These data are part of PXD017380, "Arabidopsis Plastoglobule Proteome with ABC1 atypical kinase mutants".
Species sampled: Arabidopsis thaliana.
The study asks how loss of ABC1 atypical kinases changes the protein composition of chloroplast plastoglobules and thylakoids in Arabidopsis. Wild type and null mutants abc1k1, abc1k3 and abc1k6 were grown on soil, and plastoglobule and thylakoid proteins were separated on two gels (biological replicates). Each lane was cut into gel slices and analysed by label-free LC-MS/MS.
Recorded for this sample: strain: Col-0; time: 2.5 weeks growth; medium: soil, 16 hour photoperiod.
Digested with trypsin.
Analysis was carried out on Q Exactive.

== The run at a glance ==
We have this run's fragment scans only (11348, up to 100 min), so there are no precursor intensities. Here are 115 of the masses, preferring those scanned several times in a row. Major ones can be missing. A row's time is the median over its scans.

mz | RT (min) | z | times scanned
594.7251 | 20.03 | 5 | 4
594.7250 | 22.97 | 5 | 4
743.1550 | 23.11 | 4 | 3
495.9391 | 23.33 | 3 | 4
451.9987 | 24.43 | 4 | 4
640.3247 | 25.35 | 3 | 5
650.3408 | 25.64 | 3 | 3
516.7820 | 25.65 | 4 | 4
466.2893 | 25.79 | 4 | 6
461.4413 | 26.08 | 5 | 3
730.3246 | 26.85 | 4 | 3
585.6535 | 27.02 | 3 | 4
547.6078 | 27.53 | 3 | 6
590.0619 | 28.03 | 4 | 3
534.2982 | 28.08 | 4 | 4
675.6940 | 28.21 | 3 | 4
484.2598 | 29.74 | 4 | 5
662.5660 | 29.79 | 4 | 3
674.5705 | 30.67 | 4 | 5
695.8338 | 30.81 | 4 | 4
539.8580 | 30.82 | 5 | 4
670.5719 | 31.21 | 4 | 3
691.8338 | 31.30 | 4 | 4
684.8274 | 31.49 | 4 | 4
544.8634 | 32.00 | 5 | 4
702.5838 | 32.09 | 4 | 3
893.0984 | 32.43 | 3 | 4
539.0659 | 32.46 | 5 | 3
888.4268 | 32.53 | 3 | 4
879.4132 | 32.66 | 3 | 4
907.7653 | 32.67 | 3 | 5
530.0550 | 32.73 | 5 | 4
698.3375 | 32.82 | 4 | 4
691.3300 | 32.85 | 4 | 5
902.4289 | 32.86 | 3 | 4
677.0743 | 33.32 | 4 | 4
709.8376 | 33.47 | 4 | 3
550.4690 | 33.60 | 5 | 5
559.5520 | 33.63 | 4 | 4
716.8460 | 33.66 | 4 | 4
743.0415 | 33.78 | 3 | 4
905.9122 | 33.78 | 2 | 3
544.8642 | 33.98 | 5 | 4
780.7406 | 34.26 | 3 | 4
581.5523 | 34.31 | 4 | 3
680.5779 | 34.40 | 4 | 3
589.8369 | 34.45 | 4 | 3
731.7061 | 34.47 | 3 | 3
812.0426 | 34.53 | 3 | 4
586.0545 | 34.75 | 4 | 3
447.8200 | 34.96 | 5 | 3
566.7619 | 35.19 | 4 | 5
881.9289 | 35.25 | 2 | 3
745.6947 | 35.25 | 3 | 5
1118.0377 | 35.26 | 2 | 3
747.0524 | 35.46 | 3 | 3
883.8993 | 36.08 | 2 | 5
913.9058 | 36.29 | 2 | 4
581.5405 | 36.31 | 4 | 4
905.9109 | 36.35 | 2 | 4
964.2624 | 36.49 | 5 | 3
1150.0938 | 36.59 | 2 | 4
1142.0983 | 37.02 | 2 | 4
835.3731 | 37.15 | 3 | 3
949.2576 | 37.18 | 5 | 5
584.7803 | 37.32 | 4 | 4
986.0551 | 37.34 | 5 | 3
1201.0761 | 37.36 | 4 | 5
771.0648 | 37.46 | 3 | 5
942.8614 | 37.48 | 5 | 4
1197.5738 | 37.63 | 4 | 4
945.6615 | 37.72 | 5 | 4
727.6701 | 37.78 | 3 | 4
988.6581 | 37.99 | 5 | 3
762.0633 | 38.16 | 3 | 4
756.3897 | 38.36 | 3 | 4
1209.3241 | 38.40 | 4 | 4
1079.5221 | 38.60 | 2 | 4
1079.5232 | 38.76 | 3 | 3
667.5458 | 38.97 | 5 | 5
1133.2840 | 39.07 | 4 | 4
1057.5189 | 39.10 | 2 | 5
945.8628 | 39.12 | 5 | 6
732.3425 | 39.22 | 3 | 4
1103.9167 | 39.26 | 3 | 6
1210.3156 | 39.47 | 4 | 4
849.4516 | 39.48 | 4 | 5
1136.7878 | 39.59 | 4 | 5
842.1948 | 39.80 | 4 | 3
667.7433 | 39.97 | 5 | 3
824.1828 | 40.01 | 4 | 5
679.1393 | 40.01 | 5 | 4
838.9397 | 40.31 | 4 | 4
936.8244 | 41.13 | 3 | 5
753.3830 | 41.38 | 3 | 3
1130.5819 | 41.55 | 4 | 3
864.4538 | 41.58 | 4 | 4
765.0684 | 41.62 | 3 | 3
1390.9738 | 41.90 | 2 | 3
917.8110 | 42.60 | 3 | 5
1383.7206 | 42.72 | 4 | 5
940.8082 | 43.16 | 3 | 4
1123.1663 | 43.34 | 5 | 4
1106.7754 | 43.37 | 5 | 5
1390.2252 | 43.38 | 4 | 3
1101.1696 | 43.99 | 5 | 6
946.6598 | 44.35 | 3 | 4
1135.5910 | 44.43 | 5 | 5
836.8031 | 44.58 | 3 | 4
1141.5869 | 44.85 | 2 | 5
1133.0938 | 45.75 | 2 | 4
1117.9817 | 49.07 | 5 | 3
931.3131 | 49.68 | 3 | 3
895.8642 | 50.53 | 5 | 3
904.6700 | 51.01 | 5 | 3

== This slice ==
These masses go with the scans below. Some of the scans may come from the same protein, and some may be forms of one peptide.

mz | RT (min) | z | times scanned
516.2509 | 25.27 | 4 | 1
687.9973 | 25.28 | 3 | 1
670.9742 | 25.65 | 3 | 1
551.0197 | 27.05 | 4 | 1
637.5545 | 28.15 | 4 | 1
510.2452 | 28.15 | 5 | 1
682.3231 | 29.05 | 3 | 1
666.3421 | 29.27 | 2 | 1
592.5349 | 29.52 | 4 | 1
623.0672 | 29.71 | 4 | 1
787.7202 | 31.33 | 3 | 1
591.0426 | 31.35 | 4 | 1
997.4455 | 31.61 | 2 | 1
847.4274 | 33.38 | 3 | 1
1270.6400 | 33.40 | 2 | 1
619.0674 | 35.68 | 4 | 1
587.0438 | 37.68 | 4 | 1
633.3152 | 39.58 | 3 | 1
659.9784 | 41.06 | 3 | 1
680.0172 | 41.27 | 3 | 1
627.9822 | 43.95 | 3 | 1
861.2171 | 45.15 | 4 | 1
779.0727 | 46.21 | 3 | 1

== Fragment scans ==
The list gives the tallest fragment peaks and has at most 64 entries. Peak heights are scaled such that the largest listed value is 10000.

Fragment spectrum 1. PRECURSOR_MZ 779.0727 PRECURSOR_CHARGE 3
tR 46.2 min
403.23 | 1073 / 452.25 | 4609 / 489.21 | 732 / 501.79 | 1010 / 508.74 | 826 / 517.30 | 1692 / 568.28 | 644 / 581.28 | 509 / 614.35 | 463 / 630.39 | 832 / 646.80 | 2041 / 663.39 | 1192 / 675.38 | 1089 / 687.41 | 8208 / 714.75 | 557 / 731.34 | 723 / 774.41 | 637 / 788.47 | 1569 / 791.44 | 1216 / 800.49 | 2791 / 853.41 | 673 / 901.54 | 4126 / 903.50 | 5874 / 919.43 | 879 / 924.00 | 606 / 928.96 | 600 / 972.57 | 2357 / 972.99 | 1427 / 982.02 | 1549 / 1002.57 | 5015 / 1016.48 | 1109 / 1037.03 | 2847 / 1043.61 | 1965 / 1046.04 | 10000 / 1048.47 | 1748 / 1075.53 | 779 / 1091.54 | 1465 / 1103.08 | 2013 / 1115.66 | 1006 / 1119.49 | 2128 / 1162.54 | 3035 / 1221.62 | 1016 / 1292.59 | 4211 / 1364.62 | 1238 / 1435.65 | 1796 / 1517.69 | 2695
Peak labels: {"489.21": "b4", "508.74": "b8++", "517.30": "y4", "630.39": "y5", "646.80": "b10++", "687.41": "y6", "731.34": "b6", "800.49": "y7", "853.41": "b15++", "901.54": "y8", "924.00": "y16++", "972.57": "y9", "972.99": "y17-NH3++", "1016.48": "b8", "1037.03": "y18-H2O++", "1043.61": "y10", "1046.04": "y18++", "1292.59": "b10", "1517.69": "b13-H2O"}
Call: MLEDIEREFEAATIGLEQLK
Estimated confidence: confident, 99%
From: TSK-associating protein 1 (TSA1, F4ICX9)

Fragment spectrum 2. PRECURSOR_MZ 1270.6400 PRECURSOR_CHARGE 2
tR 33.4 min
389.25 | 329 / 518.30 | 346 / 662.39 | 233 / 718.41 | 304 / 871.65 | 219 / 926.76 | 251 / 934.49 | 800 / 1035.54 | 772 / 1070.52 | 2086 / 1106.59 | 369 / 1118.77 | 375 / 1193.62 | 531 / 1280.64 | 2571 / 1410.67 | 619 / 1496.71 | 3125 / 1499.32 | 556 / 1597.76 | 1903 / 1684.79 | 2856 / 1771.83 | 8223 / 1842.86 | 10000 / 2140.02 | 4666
Peak labels: {"389.25": "y3", "518.30": "y4", "718.41": "y6", "934.49": "y8", "1035.54": "y9", "1070.52": "y21++", "1106.59": "y10", "1193.62": "y11", "1280.64": "y12", "1496.71": "y14", "1597.76": "y15", "1684.79": "y16", "1771.83": "y17", "1842.86": "y18", "2140.02": "y21"}
Call: VLTSPSIASSTSESSATSETVETLR
Estimated confidence: confident, 99%
From: TSK-associating protein 1 (TSA1, F4ICX9)

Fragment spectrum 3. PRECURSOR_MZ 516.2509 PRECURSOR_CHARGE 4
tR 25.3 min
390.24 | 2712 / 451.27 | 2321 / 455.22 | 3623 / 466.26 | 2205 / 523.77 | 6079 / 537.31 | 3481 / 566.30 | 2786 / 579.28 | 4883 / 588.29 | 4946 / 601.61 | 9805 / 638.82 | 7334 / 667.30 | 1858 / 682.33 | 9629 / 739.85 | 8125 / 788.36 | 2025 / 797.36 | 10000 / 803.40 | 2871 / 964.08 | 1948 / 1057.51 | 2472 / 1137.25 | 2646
Peak labels: {"390.24": "y4", "451.27": "b4-H2O", "455.22": "y12+++", "466.26": "y8++", "523.77": "y9++", "537.31": "y5", "566.30": "b5-H2O", "579.28": "y10-H2O++", "588.29": "y10++", "638.82": "y11++", "682.33": "y12++", "739.85": "y13++", "788.36": "y14-H2O++", "797.36": "y14++", "803.40": "y7"}
Call: QLQVDDSTEDKEHFTAAK
Estimated confidence: confident, 99%
From: TSK-associating protein 1 (TSA1, F4ICX9)

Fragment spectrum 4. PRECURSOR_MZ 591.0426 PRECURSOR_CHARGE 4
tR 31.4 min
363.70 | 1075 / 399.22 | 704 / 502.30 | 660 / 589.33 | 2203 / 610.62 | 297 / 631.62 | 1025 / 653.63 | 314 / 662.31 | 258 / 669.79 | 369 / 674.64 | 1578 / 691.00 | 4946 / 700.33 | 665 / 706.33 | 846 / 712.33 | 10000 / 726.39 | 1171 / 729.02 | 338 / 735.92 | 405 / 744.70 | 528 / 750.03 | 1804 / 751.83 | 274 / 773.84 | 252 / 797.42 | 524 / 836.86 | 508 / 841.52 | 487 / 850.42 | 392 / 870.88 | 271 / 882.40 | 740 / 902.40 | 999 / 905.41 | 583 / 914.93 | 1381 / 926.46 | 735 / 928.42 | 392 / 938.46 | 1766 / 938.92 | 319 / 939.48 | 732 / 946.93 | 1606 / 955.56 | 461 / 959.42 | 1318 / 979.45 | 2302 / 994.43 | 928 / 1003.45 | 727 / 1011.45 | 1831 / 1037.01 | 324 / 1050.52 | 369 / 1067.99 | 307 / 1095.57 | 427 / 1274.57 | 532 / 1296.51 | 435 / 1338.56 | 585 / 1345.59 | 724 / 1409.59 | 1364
Peak labels: {"363.70": "y7++", "399.22": "y8++", "502.30": "y5", "589.33": "y6", "631.62": "y16+++", "674.64": "y17+++", "712.33": "y18+++", "726.39": "y7", "750.03": "y19+++", "797.42": "y8", "882.40": "y15++", "914.93": "y16-CH4SO++", "926.46": "y9", "946.93": "y16++", "979.45": "y17-CH4SO++", "1011.45": "y17++", "1067.99": "y18++", "1095.57": "b9-CH4SO"}
Call: IILEEM[+15.9949]EREFEEAHSGINAK
Estimated confidence: confident, 99%
From: TSK-associating protein 1 (TSA1, F4ICX9)

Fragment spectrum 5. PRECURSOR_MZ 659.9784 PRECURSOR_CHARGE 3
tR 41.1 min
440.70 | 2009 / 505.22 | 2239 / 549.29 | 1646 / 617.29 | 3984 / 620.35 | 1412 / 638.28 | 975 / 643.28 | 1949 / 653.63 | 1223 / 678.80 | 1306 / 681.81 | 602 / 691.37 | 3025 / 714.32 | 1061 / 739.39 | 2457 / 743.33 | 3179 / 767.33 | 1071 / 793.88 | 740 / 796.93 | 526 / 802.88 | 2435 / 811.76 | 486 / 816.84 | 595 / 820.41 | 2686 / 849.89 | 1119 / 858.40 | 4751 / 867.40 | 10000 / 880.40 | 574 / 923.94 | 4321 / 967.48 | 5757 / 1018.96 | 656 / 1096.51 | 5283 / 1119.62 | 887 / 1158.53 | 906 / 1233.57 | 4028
Peak labels: {"549.29": "y5", "617.29": "y11++", "681.81": "y12++", "691.37": "y7", "793.88": "y14-H2O++", "802.88": "y14++", "820.41": "y8", "858.40": "y15-H2O++", "867.40": "y15++", "923.94": "y16++", "967.48": "y9", "1096.51": "y10", "1158.53": "b9", "1233.57": "y11"}
Call: MLEEIEHEFEAASDSLK
Estimated confidence: confident, 99%
From: TSK-associating protein 1 (TSA1, F4ICX9)

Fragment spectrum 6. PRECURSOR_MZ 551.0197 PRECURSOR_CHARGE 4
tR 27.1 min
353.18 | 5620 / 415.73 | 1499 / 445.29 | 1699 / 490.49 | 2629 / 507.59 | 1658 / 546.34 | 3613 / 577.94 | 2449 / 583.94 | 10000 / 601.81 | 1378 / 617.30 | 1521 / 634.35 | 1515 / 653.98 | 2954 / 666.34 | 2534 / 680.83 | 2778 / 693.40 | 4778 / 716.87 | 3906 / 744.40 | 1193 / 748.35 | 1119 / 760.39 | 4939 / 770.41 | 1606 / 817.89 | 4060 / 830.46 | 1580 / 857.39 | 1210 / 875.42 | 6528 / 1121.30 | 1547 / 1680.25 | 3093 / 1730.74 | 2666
Peak labels: {"353.18": "b3", "415.73": "y7++", "445.29": "y4", "546.34": "y5", "583.94": "y15+++", "601.81": "y10++", "666.34": "y11++", "693.40": "y6", "716.87": "y12++", "760.39": "y13++", "817.89": "y14++", "830.46": "y7", "875.42": "y15++"}
Call: [-17.0265]-QLQVDDSTEDKEHFTAAKR
Estimated confidence: confident, 99%
From: TSK-associating protein 1 (TSA1, F4ICX9)

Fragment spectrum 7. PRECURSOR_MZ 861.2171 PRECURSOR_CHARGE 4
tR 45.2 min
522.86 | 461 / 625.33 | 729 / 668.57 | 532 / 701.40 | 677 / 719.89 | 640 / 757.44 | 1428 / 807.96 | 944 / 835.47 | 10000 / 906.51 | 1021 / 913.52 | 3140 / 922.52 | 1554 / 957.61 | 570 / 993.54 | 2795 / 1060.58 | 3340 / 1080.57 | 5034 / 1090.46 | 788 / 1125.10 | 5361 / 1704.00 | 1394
Peak labels: {"625.33": "y5", "757.44": "b13++", "807.96": "b14++", "835.47": "y7", "906.51": "y8", "913.52": "b17-H2O++", "922.52": "b17++", "993.54": "y9", "1060.58": "b19++", "1080.57": "y10", "1125.10": "b20++"}
Call: ELVTRKDFGQILITAASFEELSSAPISYISR
Estimated confidence: probable, 90%
From: TSK-associating protein 1 (TSA1, F4ICX9)

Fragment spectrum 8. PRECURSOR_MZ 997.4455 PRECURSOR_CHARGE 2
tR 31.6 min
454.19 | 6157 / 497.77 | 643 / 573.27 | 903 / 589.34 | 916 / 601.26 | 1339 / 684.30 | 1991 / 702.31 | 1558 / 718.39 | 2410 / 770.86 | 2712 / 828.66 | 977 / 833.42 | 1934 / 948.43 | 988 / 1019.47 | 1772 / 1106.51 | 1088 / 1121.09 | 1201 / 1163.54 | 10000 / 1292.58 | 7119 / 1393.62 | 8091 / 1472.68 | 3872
Peak labels: {"454.19": "b4", "589.34": "y5", "601.26": "b5", "684.30": "b6-H2O", "702.31": "b6", "718.39": "y6", "770.86": "y14++", "833.42": "y7", "948.43": "y8", "1019.47": "y9", "1106.51": "y10", "1163.54": "y11", "1292.58": "y12", "1393.62": "y13"}
Call: [-17.0265]-QLNDFTEGSADDEQSAKR
Estimated confidence: confident, 99%
From: TSK-associating protein 1 (TSA1, F4ICX9)

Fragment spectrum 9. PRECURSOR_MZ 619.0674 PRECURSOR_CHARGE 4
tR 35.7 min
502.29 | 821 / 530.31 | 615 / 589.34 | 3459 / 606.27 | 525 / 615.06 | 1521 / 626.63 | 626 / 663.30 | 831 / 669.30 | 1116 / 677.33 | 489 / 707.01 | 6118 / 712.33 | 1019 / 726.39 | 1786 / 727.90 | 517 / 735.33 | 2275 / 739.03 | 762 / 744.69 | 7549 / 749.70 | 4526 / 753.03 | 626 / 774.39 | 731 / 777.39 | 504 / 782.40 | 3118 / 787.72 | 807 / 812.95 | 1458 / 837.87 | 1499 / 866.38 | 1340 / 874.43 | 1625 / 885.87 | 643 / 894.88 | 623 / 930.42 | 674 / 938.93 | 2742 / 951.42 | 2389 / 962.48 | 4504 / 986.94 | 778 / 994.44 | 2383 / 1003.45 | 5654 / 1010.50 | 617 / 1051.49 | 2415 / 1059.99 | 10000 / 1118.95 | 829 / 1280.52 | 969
Compared with scan 4, the neutral mass is about 112.10 Da heavier. Shared peaks include scan 4's y5, y6 and y7.
Peak labels: {"502.29": "y5", "589.34": "y6", "669.30": "y17+++", "707.01": "y18+++", "726.39": "y7", "744.69": "y19+++", "774.39": "b12++", "782.40": "y20+++", "874.43": "b14++", "930.42": "y16-NH3++", "938.93": "y16++", "994.44": "y17-H2O++", "1003.45": "y17++", "1051.49": "y18-NH3++", "1059.99": "y18++"}
Call: KIILEEMEREFEEAHSGINAK
Estimated confidence: probable, 90%
From: TSK-associating protein 1 (TSA1, F4ICX9)

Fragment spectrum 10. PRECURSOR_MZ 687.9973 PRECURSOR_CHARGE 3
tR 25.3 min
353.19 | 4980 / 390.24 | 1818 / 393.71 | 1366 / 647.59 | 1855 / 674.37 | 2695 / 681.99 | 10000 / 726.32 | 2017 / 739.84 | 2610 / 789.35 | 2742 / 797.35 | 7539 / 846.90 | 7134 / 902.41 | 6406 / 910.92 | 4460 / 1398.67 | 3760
Peak labels: {"674.37": "y6", "681.99": "precursor-H2O+++", "739.84": "y13++", "797.35": "y14++", "846.90": "y15++", "902.41": "y16-NH3++", "910.92": "y16++"}
Call: QLQVDDSTEDKEHFTAAK
Estimated confidence: probable, 90%
From: TSK-associating protein 1 (TSA1, F4ICX9)

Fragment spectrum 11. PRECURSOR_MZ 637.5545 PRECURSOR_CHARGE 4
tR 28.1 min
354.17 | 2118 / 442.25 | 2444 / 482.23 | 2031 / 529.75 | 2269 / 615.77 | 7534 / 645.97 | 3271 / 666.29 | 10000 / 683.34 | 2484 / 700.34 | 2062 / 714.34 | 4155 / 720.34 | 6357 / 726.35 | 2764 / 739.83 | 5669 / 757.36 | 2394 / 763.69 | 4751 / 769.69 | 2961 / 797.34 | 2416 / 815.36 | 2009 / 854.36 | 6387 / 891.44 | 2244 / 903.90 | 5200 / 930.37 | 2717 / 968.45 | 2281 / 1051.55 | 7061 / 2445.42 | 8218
Peak labels: {"354.17": "b3-H2O", "442.25": "y4", "482.23": "b4-H2O", "529.75": "y9++", "615.77": "y11++", "666.29": "y12++", "700.34": "y6", "739.83": "y13++", "797.34": "y14++", "815.36": "y7", "854.36": "y15++", "903.90": "y16++", "930.37": "y8", "1051.55": "b9-H2O"}
Call: ELEQLKVNDFTGDKDDEEHSAK
Estimated confidence: probable, 90%
From: TSK-associating protein 1 (TSA1, F4ICX9)

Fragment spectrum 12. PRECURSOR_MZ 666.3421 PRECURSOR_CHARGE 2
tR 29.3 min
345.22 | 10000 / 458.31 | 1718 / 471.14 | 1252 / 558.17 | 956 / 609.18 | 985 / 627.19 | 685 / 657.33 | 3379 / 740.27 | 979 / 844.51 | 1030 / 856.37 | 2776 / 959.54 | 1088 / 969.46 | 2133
Peak labels: {"345.22": "y3", "458.31": "y4", "471.14": "b4-NH3", "558.17": "b5-NH3", "657.33": "precursor-H2O++", "844.51": "y8", "856.37": "b8-H2O", "959.54": "y9", "969.46": "b9-H2O"}
Call: QDEDSSIVIPTK
Estimated confidence: probable, 90%
From: TSK-associating protein 1 (TSA1, F4ICX9)

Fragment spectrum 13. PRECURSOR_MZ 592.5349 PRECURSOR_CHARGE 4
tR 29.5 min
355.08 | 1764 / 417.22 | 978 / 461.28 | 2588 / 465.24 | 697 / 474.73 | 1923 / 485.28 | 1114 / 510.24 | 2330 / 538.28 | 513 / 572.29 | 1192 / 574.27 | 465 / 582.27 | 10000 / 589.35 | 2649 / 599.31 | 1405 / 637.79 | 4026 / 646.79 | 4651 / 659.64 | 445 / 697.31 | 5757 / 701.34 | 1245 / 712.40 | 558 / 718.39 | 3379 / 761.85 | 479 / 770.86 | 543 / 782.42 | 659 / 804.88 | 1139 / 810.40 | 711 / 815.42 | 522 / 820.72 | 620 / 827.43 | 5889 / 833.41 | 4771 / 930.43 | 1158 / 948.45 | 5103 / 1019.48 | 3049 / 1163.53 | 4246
Against scan 8, the neutral mass is about 373.23 Da heavier. The peaks in common include that scan's y5, y6, y7, y8, y9, y11 and y14++. Moved by the same mass: scan 8's b4 to 827.43 (b7 here).
Peak labels: {"417.22": "y7++", "461.28": "y4", "474.73": "y8++", "485.28": "b4", "510.24": "y9++", "538.28": "b9++", "582.27": "y11++", "589.35": "y5", "637.79": "y12-H2O++", "646.79": "y12++", "697.31": "y13++", "701.34": "b13-H2O++", "712.40": "b6", "718.39": "y6", "761.85": "y14-H2O++", "770.86": "y14++", "810.40": "b7-NH3", "815.42": "y7-H2O", "827.43": "b7", "833.41": "y7", "930.43": "y8-H2O", "948.45": "y8", "1019.48": "y9", "1163.53": "y11"}
Call: DLKQLNDFTEGSADDEQSAKR
Estimated confidence: confident, 99%
From: TSK-associating protein 1 (TSA1, F4ICX9)

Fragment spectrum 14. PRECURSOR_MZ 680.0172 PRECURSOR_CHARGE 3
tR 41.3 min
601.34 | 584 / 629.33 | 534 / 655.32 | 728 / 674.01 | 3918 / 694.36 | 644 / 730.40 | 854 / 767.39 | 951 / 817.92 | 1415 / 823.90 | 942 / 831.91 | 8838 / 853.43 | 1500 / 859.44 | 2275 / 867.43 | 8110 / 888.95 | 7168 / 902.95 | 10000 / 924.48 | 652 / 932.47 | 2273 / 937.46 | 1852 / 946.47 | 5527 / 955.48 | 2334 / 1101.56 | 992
Peak labels: {"601.34": "b5", "629.33": "b10++", "674.01": "precursor-H2O+++", "730.40": "b6", "767.39": "b12++", "831.91": "b13++", "859.44": "b7", "867.43": "b14++", "902.95": "b15++", "932.47": "y16-H2O++", "937.46": "y8", "946.47": "b16++", "955.48": "b8-NH3", "1101.56": "b9"}
Call: RLSMLEEIEREFEAASK
Estimated confidence: confident, 99%
From: TSK-associating protein 1 (TSA1, F4ICX9)

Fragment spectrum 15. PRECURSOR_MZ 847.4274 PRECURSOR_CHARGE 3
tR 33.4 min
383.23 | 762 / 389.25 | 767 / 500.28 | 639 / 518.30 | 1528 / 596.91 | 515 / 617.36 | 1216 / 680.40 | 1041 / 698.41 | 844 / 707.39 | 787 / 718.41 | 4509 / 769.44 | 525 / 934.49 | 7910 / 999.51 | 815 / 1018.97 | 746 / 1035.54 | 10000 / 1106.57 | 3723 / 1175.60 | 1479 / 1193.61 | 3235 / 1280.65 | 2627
The same neutral mass as scan 2, in a different charge state and at about the same time. Shared peaks include that scan's y3, y4, y6, y8, y9, y10, y11 and y12.
Peak labels: {"383.23": "b4-H2O", "389.25": "y3", "500.28": "y4-H2O", "518.30": "y4", "617.36": "y5", "680.40": "b7-H2O", "698.41": "b7", "718.41": "y6", "769.44": "b8", "934.49": "y8", "1035.54": "y9", "1106.57": "y10", "1175.60": "y11-H2O", "1193.61": "y11", "1280.65": "y12"}
Call: VLTSPSIASSTSESSATSETVETLR
Estimated confidence: probable, 90%
From: TSK-associating protein 1 (TSA1, F4ICX9)

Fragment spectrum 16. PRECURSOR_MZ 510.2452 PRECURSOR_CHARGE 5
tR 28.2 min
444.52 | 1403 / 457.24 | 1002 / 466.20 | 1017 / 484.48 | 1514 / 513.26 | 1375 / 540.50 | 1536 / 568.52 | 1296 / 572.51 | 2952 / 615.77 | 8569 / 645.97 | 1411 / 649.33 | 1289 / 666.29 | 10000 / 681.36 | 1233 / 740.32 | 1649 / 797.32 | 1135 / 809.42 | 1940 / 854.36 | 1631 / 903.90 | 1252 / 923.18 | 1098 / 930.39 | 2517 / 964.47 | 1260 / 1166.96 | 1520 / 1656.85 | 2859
Same neutral mass as scan 11, in a different charge state and at about the same time. The peaks in common include scan 11's y8, y11++, y12++, y14++, y15++ and y16++.
Peak labels: {"444.52": "y12+++", "615.77": "y11++", "666.29": "y12++", "797.32": "y14++", "809.42": "b14++", "854.36": "y15++", "903.90": "y16++", "930.39": "y8"}
Call: ELEQLKVNDFTGDKDDEEHSAK
Estimated confidence: probable, 90%
From: TSK-associating protein 1 (TSA1, F4ICX9)

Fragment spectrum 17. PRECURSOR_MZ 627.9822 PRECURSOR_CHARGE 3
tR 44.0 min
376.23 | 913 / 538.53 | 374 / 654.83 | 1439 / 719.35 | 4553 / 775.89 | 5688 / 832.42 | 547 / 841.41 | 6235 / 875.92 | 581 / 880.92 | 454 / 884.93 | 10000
Peak labels: {"654.83": "y11++", "719.35": "y12++", "775.89": "y13++", "841.41": "y14++", "875.92": "y15-H2O++", "884.93": "y15++"}
Call: LSMLEEIEREFEAASK
Estimated confidence: probable, 90%
From: TSK-associating protein 1 (TSA1, F4ICX9)

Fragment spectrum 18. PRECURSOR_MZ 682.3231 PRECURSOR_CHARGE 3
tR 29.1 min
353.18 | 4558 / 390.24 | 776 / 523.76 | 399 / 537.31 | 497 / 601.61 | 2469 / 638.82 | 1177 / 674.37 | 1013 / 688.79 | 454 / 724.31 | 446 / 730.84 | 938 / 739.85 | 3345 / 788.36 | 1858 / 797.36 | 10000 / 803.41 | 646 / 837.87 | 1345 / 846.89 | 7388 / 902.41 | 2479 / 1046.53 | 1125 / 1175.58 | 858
Against scan 10, the neutral mass is about 17.02 Da lighter. Recurring here: scan 10's y6, y13++, y14++ and y15++.
Peak labels: {"353.18": "b3", "390.24": "y4", "523.76": "y9++", "537.31": "y5", "638.82": "y11++", "674.37": "y6", "730.84": "y13-H2O++", "739.85": "y13++", "788.36": "y14-H2O++", "797.36": "y14++", "803.41": "y7", "837.87": "y15-H2O++", "846.89": "y15++", "902.41": "y16-NH3++", "1046.53": "y9", "1175.58": "y10"}
Call: [-17.0265]-QLQVDDSTEDKEHFTAAK
Estimated confidence: confident, 99%
From: TSK-associating protein 1 (TSA1, F4ICX9)

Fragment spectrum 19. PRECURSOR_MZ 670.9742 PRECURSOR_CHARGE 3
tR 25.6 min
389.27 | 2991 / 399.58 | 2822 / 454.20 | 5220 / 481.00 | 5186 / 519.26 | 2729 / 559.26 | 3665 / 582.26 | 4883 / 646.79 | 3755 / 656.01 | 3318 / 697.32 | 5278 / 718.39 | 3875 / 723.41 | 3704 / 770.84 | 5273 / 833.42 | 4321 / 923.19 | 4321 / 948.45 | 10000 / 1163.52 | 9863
Relative to scan 8, this peptide measures about 17.02 Da heavier. The peaks in common include that scan's y6, y7, y8, y11 and y14++.
Peak labels: {"454.20": "b4-NH3", "582.26": "y11++", "646.79": "y12++", "697.32": "y13++", "718.39": "y6", "770.84": "y14++", "833.42": "y7", "948.45": "y8", "1163.52": "y11"}
Call: QLNDFTEGSADDEQSAKR
Estimated confidence: probable, 90%
From: TSK-associating protein 1 (TSA1, F4ICX9)

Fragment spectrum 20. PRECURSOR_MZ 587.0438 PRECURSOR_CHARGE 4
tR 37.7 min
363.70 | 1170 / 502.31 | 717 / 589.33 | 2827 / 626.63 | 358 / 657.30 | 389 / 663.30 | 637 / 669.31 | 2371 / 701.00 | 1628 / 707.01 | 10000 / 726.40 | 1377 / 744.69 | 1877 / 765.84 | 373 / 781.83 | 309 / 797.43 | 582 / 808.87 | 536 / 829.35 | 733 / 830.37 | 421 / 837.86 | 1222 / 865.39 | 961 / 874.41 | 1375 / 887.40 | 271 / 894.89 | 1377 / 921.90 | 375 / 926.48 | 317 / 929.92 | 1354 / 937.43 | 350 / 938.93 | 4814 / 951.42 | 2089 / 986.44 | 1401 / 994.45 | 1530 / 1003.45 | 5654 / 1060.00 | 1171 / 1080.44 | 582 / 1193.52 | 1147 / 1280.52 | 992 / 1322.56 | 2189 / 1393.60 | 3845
Against scan 4, this peptide measures about 16.00 Da lighter. The peaks in common include scan 4's y5, y6, y7, y7++, y8 and y9. Moved by the same mass, divided by the ion's charge: that scan's y15++ to 874.41, y16++ to 938.93, y17++ to 1003.45, y17+++ to 669.31, y18++ to 1060.00.
Peak labels: {"363.70": "y7++", "502.31": "y5", "589.33": "y6", "657.30": "y12-H2O++", "669.31": "y17+++", "707.01": "y18+++", "726.40": "y7", "744.69": "y19+++", "797.43": "y8", "865.39": "y15-H2O++", "874.41": "y15++", "926.48": "y9", "929.92": "y16-H2O++", "938.93": "y16++", "994.45": "y17-H2O++", "1003.45": "y17++", "1060.00": "y18++"}
Call: IILEEMEREFEEAHSGINAK
Estimated confidence: confident, 99%
From: TSK-associating protein 1 (TSA1, F4ICX9)

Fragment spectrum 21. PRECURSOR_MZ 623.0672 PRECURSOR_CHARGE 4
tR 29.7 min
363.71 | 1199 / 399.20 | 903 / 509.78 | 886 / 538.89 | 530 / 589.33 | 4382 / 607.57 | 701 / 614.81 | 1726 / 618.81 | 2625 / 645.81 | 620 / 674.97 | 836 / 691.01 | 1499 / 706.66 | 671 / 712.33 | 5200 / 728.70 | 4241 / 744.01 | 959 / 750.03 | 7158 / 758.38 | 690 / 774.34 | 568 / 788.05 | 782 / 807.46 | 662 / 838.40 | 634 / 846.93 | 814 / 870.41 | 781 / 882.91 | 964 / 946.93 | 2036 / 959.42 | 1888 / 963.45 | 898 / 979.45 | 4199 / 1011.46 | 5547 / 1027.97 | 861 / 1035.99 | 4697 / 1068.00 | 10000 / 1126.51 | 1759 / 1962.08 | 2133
Relative to scan 9, this peptide measures about 16.00 Da heavier. The peaks in common include that scan's y6. Shifted by that mass, divided by the ion's charge: scan 9's y16++ to 946.93, y17++ to 1011.46, y18++ to 1068.00, y18+++ to 712.33, y19+++ to 750.03.
Peak labels: {"363.71": "y7++", "589.33": "y6", "618.81": "precursor-NH3++++", "712.33": "y18+++", "750.03": "y19+++", "838.40": "b13-NH3++", "846.93": "b13++", "946.93": "y16++", "979.45": "y17-CH4SO++", "1011.46": "y17++", "1035.99": "y18-CH4SO++", "1068.00": "y18++"}
Call: KIILEEM[+15.9949]EREFEEAHSGINAK
Estimated confidence: probable, 90%
From: TSK-associating protein 1 (TSA1, F4ICX9)

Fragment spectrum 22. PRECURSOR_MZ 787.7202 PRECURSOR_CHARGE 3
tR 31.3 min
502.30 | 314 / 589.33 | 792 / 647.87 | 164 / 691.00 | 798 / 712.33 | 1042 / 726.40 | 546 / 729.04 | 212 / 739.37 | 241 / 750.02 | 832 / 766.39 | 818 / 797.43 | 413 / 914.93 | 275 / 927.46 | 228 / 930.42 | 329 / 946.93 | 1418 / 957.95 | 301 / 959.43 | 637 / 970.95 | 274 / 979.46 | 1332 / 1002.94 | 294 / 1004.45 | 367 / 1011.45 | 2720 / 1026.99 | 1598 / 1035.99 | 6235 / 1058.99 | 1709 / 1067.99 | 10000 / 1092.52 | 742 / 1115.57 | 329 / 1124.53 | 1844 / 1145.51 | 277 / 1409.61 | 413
The same neutral mass as scan 4, in a different charge state and at about the same time. Shared peaks include scan 4's y5, y6, y7, y8, y16++, y17++, y18++ and y18+++.
Peak labels: {"502.30": "y5", "589.33": "y6", "712.33": "y18+++", "726.40": "y7", "766.39": "precursor-CH4SO+++", "797.43": "y8", "914.93": "y16-CH4SO++", "930.42": "b15++", "946.93": "y16++", "979.46": "y17-CH4SO++", "1002.94": "y17-NH3++", "1011.45": "y17++", "1035.99": "y18-CH4SO++", "1058.99": "y18-H2O++", "1067.99": "y18++", "1124.53": "y19++"}
Call: IILEEM[+15.9949]EREFEEAHSGINAK
Estimated confidence: probable, 90%
From: TSK-associating protein 1 (TSA1, F4ICX9)

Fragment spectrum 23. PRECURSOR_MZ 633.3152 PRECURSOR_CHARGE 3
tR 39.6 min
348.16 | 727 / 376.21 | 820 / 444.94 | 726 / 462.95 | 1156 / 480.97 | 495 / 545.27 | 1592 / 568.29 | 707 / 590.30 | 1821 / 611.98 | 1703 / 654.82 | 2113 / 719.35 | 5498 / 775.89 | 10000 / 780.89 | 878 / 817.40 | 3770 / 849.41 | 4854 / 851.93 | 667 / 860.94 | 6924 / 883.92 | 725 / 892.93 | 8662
Compared with scan 17, the neutral mass is about 16.00 Da heavier. The peaks in common include scan 17's y11++, y12++ and y13++. Shifted by that mass, divided by the ion's charge: scan 17's y14++ to 849.41, y15++ to 892.93.
Peak labels: {"348.16": "b3", "590.30": "y10++", "611.98": "precursor-CH4SO+++", "654.82": "y11++", "719.35": "y12++", "775.89": "y13++", "817.40": "y14-CH4SO++", "849.41": "y14++", "883.92": "y15-H2O++", "892.93": "y15++"}
Call: LSM[+15.9949]LEEIEREFEAASK
Estimated confidence: probable, 90%
From: TSK-associating protein 1 (TSA1, F4ICX9)

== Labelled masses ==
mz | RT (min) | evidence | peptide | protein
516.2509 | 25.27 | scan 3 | QLQVDDSTEDKEHFTAAK | TSA1
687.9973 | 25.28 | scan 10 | QLQVDDSTEDKEHFTAAK | TSA1
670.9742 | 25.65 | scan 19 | QLNDFTEGSADDEQSAKR | TSA1
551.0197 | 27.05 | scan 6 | [-17.0265]-QLQVDDSTEDKEHFTAAKR | TSA1
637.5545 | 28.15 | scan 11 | ELEQLKVNDFTGDKDDEEHSAK | TSA1
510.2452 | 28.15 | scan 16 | ELEQLKVNDFTGDKDDEEHSAK | TSA1
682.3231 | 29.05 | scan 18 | [-17.0265]-QLQVDDSTEDKEHFTAAK | TSA1
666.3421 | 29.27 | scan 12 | QDEDSSIVIPTK | TSA1
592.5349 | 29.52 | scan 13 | DLKQLNDFTEGSADDEQSAKR | TSA1
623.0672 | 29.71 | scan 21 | KIILEEM[+15.9949]EREFEEAHSGINAK | TSA1
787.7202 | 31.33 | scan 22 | IILEEM[+15.9949]EREFEEAHSGINAK | TSA1
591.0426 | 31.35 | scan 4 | IILEEM[+15.9949]EREFEEAHSGINAK | TSA1
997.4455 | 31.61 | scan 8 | [-17.0265]-QLNDFTEGSADDEQSAKR | TSA1
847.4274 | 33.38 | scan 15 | VLTSPSIASSTSESSATSETVETLR | TSA1
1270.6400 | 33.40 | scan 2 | VLTSPSIASSTSESSATSETVETLR | TSA1
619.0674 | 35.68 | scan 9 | KIILEEMEREFEEAHSGINAK | TSA1
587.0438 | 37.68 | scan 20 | IILEEMEREFEEAHSGINAK | TSA1
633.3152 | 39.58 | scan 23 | LSM[+15.9949]LEEIEREFEAASK | TSA1
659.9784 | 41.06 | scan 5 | MLEEIEHEFEAASDSLK | TSA1
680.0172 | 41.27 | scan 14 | RLSMLEEIEREFEAASK | TSA1
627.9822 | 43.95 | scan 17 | LSMLEEIEREFEAASK | TSA1
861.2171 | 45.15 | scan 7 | ELVTRKDFGQILITAASFEELSSAPISYISR | TSA1
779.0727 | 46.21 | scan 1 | MLEDIEREFEAATIGLEQLK | TSA1

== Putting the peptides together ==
- Scans 1, 2, 3, 4, 5, 6, 7, 8, 9, 10, 11, 12, 13, 14, 15, 16, 17, 18, 19, 20, 21, 22 and 23: 14 peptides of TSK-associating protein 1 (TSA1, F4ICX9). These scans cover residues 145-161, 197-218, 258-274, 317-335, 352-372, 375-394, 448-468, 500-511, 555-579 and 592-622 of its 759 residues.